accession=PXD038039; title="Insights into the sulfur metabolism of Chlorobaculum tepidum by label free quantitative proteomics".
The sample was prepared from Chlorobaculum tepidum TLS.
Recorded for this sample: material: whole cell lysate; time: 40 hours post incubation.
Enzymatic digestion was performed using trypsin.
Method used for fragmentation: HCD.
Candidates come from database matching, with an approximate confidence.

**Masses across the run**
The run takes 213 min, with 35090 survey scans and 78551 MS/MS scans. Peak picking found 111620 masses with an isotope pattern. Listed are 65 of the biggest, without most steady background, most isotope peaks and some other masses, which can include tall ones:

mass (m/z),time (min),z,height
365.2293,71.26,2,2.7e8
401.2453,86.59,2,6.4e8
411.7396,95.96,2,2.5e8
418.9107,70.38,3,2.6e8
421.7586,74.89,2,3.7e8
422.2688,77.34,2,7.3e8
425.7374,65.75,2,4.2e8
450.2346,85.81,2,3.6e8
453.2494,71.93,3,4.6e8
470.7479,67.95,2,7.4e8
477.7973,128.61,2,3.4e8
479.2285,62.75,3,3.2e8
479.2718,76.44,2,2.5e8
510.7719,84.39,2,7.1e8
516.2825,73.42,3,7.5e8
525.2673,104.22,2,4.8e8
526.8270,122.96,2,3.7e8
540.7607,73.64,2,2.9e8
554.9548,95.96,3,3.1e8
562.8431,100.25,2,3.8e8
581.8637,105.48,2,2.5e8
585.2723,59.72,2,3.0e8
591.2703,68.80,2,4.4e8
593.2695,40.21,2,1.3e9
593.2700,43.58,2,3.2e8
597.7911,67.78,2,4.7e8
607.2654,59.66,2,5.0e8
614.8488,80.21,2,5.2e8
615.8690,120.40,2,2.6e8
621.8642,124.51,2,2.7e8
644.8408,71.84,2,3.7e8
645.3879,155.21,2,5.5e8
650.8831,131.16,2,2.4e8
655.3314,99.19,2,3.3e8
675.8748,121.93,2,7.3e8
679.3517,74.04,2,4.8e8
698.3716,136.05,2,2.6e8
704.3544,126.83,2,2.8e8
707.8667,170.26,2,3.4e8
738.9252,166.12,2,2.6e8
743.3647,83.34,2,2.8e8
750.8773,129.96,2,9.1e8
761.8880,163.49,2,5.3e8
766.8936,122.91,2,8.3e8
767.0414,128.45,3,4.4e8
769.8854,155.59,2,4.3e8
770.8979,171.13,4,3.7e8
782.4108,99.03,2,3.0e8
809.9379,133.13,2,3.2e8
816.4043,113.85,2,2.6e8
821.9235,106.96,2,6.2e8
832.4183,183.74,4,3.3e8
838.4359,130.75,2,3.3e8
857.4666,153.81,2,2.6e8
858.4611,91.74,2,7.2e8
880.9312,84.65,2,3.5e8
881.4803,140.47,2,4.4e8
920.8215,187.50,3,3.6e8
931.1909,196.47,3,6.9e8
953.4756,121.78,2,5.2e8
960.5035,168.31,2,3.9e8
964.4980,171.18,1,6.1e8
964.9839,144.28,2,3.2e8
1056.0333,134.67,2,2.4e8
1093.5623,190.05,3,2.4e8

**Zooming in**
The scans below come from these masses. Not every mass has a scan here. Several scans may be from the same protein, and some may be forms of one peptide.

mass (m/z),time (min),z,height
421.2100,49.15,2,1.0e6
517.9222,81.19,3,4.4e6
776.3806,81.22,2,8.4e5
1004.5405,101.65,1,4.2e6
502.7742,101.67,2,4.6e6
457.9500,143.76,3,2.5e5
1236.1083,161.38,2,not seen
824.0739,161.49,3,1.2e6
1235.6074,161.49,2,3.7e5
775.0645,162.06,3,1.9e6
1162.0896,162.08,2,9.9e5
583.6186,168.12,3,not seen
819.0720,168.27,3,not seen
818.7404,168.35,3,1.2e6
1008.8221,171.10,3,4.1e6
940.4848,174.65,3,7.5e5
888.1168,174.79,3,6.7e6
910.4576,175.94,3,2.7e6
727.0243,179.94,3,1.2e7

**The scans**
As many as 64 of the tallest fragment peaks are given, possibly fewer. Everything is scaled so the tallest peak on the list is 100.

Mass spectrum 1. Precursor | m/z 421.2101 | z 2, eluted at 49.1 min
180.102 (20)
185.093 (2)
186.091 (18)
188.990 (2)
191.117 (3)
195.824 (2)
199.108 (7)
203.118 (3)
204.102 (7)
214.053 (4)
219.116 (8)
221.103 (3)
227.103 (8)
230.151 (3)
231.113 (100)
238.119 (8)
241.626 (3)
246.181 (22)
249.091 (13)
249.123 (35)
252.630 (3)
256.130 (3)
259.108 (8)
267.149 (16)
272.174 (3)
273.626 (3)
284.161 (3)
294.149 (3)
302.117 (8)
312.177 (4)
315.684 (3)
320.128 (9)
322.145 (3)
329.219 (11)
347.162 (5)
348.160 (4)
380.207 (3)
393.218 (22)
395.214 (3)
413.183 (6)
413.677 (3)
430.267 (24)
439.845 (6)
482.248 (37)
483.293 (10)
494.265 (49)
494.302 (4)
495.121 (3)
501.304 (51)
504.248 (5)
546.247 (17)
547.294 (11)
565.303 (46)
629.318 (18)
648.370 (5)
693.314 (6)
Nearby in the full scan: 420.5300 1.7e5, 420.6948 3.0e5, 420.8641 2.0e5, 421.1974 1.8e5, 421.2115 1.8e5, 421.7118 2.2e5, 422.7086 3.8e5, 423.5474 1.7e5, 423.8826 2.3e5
Ranked matches:
* EFATM[Oxidation]VK: 99%
Source protein: Prephenate dehydratase (pheA, Q8KBW6)
Identified fragments: y5-64 = 501.304, y4 = 494.265, y5 = 565.303, a2 = 249.123, y4-64 = 430.267, y3 = 393.218, y2 = 246.181, y3-64 = 329.219, y5-18 = 547.294, int(ATM[Oxidation]) = 320.128, b2-18 = 259.108, int(ATM[Oxidation]-18) = 302.117, y6-64 = 648.370, b3 = 348.160

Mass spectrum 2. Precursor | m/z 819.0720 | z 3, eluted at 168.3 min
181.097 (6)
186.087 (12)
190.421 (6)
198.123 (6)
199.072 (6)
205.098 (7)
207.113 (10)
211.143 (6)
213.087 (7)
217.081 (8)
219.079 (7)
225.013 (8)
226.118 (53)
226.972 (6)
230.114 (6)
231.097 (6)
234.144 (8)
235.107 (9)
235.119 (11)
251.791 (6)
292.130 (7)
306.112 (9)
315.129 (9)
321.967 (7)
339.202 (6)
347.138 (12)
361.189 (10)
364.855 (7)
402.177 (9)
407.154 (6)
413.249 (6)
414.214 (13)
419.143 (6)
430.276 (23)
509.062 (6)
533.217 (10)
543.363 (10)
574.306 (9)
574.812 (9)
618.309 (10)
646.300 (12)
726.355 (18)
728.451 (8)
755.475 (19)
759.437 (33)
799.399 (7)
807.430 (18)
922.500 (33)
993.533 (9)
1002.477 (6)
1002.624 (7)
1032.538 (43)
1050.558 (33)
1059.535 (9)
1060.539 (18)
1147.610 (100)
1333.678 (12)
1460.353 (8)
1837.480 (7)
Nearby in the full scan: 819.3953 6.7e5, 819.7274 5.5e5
Ranked matches:
* MTNWLIAYQ[Deamidated]GEPGAYSEIAALR: 45%
* MTNWLIAYQGEPGAYSEIAALR picked at isotope +1: 40%
The 1 Da shift has two readings: isotope or deamidation.
Source protein: Prephenate dehydratase (pheA, Q8KBW6)
Identified fragments, taking the likeliest candidate: y11 = 1147.610, int(PGA) = 226.118, y10-18 = 1032.538, y10 = 1050.558, y8 = 922.500, y7 = 759.437, y4 = 430.276, int(NWL) = 414.214, b3 = 347.138, y13 = 1333.678, b5 = 646.300, y5 = 543.363, b4 = 533.217, int(AY-28) = 207.113, a5 = 618.309, y9 = 993.533, y11(2+)+i = 574.812, int(AY) = 235.107, y11(2+) = 574.306, int(TNW) = 402.177, int(SE) = 217.081, a2 = 205.098, int(GAY) = 292.130, y4-17 = 413.249, int(SE-18) = 199.072

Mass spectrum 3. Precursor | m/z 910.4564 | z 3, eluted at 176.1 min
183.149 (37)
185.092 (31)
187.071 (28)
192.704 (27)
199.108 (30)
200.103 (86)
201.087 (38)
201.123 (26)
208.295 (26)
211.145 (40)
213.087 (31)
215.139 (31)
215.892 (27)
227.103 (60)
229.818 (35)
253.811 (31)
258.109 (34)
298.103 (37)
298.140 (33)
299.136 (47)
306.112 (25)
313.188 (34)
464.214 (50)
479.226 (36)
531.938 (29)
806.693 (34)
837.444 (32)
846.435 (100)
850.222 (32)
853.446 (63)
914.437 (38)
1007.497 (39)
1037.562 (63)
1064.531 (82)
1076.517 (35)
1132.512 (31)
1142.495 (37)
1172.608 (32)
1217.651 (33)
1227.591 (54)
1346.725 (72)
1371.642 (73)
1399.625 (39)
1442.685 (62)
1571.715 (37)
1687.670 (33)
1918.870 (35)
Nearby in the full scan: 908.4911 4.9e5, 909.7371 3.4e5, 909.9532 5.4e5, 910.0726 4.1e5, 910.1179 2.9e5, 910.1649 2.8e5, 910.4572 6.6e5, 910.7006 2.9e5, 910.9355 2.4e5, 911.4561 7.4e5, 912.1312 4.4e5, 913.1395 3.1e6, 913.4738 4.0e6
Ranked matches: not identified

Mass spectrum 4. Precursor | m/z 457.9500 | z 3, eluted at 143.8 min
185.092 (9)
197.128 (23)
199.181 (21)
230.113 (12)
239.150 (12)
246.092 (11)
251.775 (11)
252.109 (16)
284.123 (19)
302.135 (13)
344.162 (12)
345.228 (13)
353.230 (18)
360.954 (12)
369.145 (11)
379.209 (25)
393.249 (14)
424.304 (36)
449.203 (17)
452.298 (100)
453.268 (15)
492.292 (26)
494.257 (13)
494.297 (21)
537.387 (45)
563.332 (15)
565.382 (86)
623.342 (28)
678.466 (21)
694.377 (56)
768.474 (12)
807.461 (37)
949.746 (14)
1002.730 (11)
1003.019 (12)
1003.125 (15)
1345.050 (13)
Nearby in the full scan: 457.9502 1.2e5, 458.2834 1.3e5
Ranked matches:
* RPVVILAETFVK: 99%
Source protein: Prephenate dehydratase (pheA, Q8KBW6)
Identified fragments: b4 = 452.298, b5 = 565.382, y6 = 694.377, a5 = 537.387, y7 = 807.461, a4 = 424.304, y5 = 623.342, y3(2+) = 197.128, b6 = 678.466, y4 = 494.297, int(AET-18) = 284.123, b3 = 353.230, int(AETF) = 449.203, y3 = 393.249, int(AET) = 302.135

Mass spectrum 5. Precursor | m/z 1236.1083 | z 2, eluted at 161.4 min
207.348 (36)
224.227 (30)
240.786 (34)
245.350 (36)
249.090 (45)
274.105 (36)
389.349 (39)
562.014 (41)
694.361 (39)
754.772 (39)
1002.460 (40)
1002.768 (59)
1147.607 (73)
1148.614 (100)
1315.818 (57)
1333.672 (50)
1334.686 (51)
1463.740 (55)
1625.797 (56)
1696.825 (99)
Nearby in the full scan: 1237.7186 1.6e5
Ranked matches:
* M[Oxidation]TNWLIAYQGEPGAYSEIAALR picked at isotope +1: 30%
* M[Oxidation]TNWLIAYQ[Deamidated]GEPGAYSEIAALR: 20%
* MTNW[Oxidation]LIAYQGEPGAYSEIAALR picked at isotope +1: 5%
Source protein: Prephenate dehydratase (pheA, Q8KBW6), if the peptide is right
Identified fragments, taking the likeliest candidate: y11+i = 1148.614, y11 = 1147.607, y13+i = 1334.686, y13 = 1333.672, b2 = 249.090

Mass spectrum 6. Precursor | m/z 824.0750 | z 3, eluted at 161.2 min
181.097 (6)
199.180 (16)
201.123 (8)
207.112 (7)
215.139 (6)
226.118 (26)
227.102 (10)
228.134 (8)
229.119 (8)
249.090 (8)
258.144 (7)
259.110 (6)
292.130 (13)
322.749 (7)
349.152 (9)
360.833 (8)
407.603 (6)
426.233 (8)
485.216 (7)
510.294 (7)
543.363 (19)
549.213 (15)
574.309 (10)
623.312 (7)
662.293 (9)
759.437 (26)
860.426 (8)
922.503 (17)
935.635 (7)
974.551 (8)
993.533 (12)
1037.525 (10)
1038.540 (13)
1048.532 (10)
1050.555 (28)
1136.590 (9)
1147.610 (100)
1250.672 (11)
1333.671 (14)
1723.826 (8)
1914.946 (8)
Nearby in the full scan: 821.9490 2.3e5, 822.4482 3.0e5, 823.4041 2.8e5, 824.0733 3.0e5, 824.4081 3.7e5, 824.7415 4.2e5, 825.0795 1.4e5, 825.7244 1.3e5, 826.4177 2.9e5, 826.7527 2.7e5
Ranked matches:
* M[Oxidation]TNWLIAYQGEPGAYSEIAALR: 90%
Source protein: Prephenate dehydratase (pheA, Q8KBW6)
Identified fragments: y11 = 1147.610, y10 = 1050.555, int(PGA) = 226.118, y7 = 759.437, y5 = 543.363, y8 = 922.503, b4 = 549.213, y13 = 1333.671, int(YQ) = 292.130, y9 = 993.533, int(EP) = 227.102, y11(2+) = 574.309, b5 = 662.293, int(YQG) = 349.152, b2 = 249.090, b4-64 = 485.216

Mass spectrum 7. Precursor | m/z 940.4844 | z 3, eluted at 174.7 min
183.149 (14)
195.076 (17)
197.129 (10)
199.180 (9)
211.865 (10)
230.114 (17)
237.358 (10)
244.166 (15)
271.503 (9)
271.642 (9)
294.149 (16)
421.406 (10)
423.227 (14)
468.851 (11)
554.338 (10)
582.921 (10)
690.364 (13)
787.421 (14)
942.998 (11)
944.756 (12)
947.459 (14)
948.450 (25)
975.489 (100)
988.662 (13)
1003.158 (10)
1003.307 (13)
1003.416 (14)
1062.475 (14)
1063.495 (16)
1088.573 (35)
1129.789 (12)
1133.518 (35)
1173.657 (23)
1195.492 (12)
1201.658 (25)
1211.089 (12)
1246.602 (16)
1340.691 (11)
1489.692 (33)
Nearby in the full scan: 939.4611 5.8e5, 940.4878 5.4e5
Ranked matches:
* RAGELYGLDILKENLADEEWNITR picked at isotope +1: 90%
Source protein: Prephenate dehydratase (pheA, Q8KBW6)
Identified fragments: b9 = 975.489, b10 = 1088.573, y9 = 1133.518, y12 = 1489.692, b11 = 1201.658, a11 = 1173.657, y10 = 1246.602, y7 = 947.459, y8 = 1062.475

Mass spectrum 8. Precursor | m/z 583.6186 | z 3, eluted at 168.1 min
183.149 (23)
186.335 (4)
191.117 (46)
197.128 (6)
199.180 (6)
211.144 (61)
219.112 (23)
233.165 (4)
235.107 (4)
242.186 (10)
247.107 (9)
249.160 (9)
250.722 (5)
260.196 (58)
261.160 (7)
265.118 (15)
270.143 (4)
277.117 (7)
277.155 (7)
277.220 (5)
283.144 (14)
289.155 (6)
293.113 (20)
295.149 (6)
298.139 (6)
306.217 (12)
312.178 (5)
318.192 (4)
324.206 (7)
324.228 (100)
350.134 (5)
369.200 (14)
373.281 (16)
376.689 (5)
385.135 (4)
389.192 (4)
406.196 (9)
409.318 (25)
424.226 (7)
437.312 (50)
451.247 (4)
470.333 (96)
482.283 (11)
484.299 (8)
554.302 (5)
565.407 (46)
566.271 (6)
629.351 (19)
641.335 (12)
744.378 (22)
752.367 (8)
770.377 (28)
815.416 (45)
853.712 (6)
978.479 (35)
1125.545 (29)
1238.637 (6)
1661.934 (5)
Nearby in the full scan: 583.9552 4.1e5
Ranked matches:
* AFEYLFYADFIGHR: 99%
Source protein: Prephenate dehydratase (pheA, Q8KBW6)
Identified fragments: a2 = 191.117, y7 = 815.416, y8 = 978.479, y9 = 1125.545, b2 = 219.112, y6 = 744.378, y5 = 629.351, y3 = 369.200, y4 = 482.283, int(EYL) = 406.196, int(YLF) = 424.226, y10 = 1238.637, y2-17 = 295.149, int(YAD) = 350.134, y2 = 312.178

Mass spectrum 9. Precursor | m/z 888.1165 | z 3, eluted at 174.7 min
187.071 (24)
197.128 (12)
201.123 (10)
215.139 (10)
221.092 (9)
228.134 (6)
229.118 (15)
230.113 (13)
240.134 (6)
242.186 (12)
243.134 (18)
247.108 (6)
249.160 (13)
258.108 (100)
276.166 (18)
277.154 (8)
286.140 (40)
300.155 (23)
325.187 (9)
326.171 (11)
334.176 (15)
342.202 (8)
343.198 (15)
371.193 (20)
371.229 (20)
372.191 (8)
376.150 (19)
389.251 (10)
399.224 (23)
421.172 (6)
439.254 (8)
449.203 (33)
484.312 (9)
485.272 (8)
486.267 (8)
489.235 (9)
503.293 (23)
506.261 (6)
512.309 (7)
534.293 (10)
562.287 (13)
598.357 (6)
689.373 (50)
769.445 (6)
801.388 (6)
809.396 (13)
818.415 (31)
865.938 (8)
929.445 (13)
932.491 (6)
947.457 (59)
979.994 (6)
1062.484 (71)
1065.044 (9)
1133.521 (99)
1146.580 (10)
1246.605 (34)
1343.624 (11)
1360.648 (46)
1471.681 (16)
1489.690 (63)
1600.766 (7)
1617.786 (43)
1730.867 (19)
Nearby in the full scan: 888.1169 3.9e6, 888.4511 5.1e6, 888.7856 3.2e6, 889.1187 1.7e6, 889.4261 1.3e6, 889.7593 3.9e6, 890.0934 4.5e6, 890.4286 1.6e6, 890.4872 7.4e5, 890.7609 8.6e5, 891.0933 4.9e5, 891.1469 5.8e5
Ranked matches:
* AGELYGLDILKENLADEEWNITR: 99%
Source protein: Prephenate dehydratase (pheA, Q8KBW6)
Identified fragments: b3 = 258.108, y9 = 1133.521, y8 = 1062.484, y12 = 1489.690, y7 = 947.457, y5 = 689.373, y11 = 1360.648, y13 = 1617.786, int(GLD) = 286.140, y10 = 1246.605, int(YGLD) = 449.203, y6 = 818.415, int(GE) = 187.071, int(GEL) = 300.155, y4 = 503.293, int(GLDI) = 399.224, int(LKE) = 371.229, b4 = 371.193, y14 = 1730.867, int(EL) = 243.134, y2 = 276.166, y12-18 = 1471.681, int(LD) = 229.118, int(LYG) = 334.176, a4 = 343.198, y7-18 = 929.445, a3 = 230.113, y13(2+) = 809.396, int(LY-28) = 249.160, int(IT-18) = 197.128, int(LK) = 242.186, y11-17 = 1343.624, int(LD-28) = 201.123, y19(2+) = 1146.580, y3 = 389.251, int(IT) = 215.139, y18(2+) = 1065.044, int(ILKE) = 484.312, int(YG) = 221.092, int(LY) = 277.154, int(LDI) = 342.202, int(LKEN) = 485.272, y4-17 = 486.267, y14(2+) = 865.938, y13-17 = 1600.766, y16(2+) = 979.994, int(NL) = 228.134

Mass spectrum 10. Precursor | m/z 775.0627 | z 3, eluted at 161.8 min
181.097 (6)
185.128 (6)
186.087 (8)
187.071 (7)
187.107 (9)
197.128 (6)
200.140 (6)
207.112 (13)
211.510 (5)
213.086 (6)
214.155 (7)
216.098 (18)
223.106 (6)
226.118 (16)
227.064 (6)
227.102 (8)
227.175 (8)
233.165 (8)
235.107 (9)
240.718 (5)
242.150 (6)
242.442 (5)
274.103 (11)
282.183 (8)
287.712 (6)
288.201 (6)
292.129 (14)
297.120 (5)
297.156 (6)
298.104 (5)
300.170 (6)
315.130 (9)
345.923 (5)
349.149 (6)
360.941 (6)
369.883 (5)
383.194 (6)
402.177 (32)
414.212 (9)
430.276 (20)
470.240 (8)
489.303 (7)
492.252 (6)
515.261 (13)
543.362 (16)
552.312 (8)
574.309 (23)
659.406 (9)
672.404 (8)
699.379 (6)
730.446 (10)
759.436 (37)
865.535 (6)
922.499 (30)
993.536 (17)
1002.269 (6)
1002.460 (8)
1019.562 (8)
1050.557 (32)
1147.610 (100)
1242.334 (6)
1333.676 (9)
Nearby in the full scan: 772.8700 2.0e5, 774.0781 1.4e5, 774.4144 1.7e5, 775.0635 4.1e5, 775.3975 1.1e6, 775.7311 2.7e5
Relative to scan 6, this peptide measures about 147.04 Da lighter. Recurring here: that scan's y5, y7, y8, y9, y10, y11, y11(2+) and y13. Shifted by that mass: scan 6's b4 to 402.177 (b3 here), b5 to 515.261 (b4 here).
Ranked matches:
* TNWLIAYQGEPGAYSEIAALR: 99%
Source protein: Prephenate dehydratase (pheA, Q8KBW6)
Identified fragments: y11 = 1147.610, y7 = 759.436, b3 = 402.177, y10 = 1050.557, y8 = 922.499, y11(2+) = 574.309, y4 = 430.276, b2 = 216.098, y9 = 993.536, int(PGA) = 226.118, y5 = 543.362, int(YQ) = 292.129, int(AY-28) = 207.112, b4 = 515.261, int(AY) = 235.107, y13 = 1333.676, int(QGE) = 315.130, int(NWL) = 414.212, int(QG) = 186.087, int(EP) = 227.102, int(LI) = 227.175, y6 = 672.404, int(GE) = 187.071, int(YQG) = 349.149, b6 = 699.379, int(WL) = 300.170, y2 = 288.201, int(IA) = 185.128, int(QGE-18) = 297.120

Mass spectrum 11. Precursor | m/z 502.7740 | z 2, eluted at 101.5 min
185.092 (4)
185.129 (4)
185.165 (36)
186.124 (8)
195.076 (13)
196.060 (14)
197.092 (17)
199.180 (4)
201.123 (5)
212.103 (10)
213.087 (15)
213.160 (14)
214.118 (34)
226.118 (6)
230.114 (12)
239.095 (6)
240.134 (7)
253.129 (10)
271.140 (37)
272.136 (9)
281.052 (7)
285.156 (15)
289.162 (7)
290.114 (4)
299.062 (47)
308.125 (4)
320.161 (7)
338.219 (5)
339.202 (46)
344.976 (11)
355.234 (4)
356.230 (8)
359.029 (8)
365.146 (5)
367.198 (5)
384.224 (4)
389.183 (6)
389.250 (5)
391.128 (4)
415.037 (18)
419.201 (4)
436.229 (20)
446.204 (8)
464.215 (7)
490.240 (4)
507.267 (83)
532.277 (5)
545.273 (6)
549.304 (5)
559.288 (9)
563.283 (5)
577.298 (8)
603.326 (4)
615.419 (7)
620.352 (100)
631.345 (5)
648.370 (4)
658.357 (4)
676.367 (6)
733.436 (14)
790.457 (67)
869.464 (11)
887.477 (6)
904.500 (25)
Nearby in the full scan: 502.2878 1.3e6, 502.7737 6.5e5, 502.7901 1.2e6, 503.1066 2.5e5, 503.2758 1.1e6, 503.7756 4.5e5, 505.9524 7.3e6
Ranked matches:
* VLGSYGVVNP: 90%
Source protein: Prephenate dehydratase (pheA, Q8KBW6)
Identified fragments: b4-18 = 339.202, a2 = 185.165, y2-17 = 213.087, b2 = 213.160, y2 = 230.114, y2-18 = 212.103, b6-18 = 559.288, b6 = 577.298, b7 = 676.367, y9-18 = 887.477, a6 = 549.304, b7-18 = 658.357, a7 = 648.370
Looks chimeric with: VNGLIAFNR (2+, m/z 502.29): b2 = 214.118, b3 = 271.140, y2 = 289.162, b4 = 384.224, y3 = 436.229, y4 = 507.267, y5 = 620.352, y6 = 733.436, y7 = 790.457, y8 = 904.500

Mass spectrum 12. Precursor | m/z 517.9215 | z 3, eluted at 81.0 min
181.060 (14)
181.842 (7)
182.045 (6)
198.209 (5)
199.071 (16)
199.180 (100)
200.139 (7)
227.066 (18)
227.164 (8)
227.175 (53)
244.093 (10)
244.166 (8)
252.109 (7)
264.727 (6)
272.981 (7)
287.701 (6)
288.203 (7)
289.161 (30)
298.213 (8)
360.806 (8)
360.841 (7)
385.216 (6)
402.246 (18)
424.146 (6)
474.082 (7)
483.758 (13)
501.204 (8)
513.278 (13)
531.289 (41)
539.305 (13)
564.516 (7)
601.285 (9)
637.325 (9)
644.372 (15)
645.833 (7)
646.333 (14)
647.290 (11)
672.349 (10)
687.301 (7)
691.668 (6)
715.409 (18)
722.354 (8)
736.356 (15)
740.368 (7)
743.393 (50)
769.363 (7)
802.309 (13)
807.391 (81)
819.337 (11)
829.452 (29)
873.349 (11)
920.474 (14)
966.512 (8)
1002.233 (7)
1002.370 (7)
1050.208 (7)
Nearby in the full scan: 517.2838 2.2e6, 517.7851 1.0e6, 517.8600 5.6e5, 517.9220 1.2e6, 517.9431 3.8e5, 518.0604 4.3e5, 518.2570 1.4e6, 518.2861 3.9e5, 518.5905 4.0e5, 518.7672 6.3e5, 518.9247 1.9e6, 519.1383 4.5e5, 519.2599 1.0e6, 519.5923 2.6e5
Ranked matches:
* EDQNVHNALENLR: 99%
Source protein: Prephenate dehydratase (pheA, Q8KBW6)
Identified fragments: y4 = 531.289, y7 = 829.452, y3 = 402.246, y6 = 715.409, b2-18 = 227.066, y5 = 644.372, y8(2+) = 483.758, y4-18 = 513.278, b7-18 = 819.337, y8 = 966.512, y11-17(2+) = 645.833, y2 = 288.203, y3-17 = 385.216
Looks chimeric with: LLAVDM[Oxidation]VEK (2+, m/z 517.28): b2 = 227.175, b3 = 298.213, y6 = 736.356, y7 = 807.391, y8 = 920.474

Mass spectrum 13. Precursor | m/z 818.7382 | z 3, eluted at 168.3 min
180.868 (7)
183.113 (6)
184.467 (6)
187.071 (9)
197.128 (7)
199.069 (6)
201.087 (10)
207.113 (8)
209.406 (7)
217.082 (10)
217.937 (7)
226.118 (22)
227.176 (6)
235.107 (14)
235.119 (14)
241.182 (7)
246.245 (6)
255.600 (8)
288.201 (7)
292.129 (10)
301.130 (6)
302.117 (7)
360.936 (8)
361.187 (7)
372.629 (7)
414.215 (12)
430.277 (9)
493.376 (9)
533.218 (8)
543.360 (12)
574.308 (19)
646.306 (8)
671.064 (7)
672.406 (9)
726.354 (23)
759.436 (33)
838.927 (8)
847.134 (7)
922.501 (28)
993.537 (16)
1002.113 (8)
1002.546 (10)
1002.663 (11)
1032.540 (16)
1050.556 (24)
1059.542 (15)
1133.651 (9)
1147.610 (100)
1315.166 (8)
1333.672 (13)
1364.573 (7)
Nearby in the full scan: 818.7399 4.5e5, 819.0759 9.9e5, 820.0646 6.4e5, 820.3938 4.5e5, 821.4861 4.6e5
Relative to scan 6, the neutral mass is about 16.01 Da lighter. Recurring here: that scan's y5, y7, y8, y9, y10, y11, y11(2+) and y13.
Ranked matches:
* MTNWLIAYQGEPGAYSEIAALR: 99%
Source protein: Prephenate dehydratase (pheA, Q8KBW6)
Identified fragments: y11 = 1147.610, y7 = 759.436, y8 = 922.501, y10 = 1050.556, int(PGA) = 226.118, y11(2+) = 574.308, y9 = 993.537, y10-18 = 1032.540, int(AY) = 235.107, y13 = 1333.672, int(NWL) = 414.215, y5 = 543.360, int(YQ) = 292.129, int(SE) = 217.082, y4 = 430.277, y6 = 672.406, int(GE) = 187.071, int(AY-28) = 207.113, b5 = 646.306, b4 = 533.218, y2 = 288.201, int(LI) = 227.176, int(NW) = 301.130, int(SE-18) = 199.069

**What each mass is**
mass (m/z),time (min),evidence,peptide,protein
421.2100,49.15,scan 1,EFATM[Oxidation]VK,pheA
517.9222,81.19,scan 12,EDQNVHNALENLR,pheA
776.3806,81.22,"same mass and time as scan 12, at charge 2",EDQNVHNALENLR,pheA
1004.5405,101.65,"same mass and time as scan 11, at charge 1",VLGSYGVVNP,pheA
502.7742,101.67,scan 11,VLGSYGVVNP,pheA
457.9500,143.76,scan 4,RPVVILAETFVK,pheA
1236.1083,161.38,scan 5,M[Oxidation]TNWLIAYQGEPGAYSEIAALR picked at isotope +1 (only a guess),"pheA, if the peptide is right"
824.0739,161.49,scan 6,M[Oxidation]TNWLIAYQGEPGAYSEIAALR,pheA
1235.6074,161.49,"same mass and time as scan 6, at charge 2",M[Oxidation]TNWLIAYQGEPGAYSEIAALR,pheA
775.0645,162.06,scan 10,TNWLIAYQGEPGAYSEIAALR,pheA
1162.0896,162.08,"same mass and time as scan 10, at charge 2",TNWLIAYQGEPGAYSEIAALR,pheA
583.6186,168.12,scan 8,AFEYLFYADFIGHR,pheA
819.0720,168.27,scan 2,MTNWLIAYQ[Deamidated]GEPGAYSEIAALR (uncertain),pheA
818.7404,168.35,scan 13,MTNWLIAYQGEPGAYSEIAALR,pheA
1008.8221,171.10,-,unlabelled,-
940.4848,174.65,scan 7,RAGELYGLDILKENLADEEWNITR picked at isotope +1,pheA
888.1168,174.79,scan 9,AGELYGLDILKENLADEEWNITR,pheA
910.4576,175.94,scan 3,unlabelled,-
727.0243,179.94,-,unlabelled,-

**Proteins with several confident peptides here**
- Scans 1, 2, 4, 6, 7, 8, 9, 10, 11, 12 and 13: 9 peptides of Prephenate dehydratase (pheA, Q8KBW6). These scans cover residues 1-22, 69-80, 149-172 and 237-280 of its 280 residues. Scan 5 may belong here too.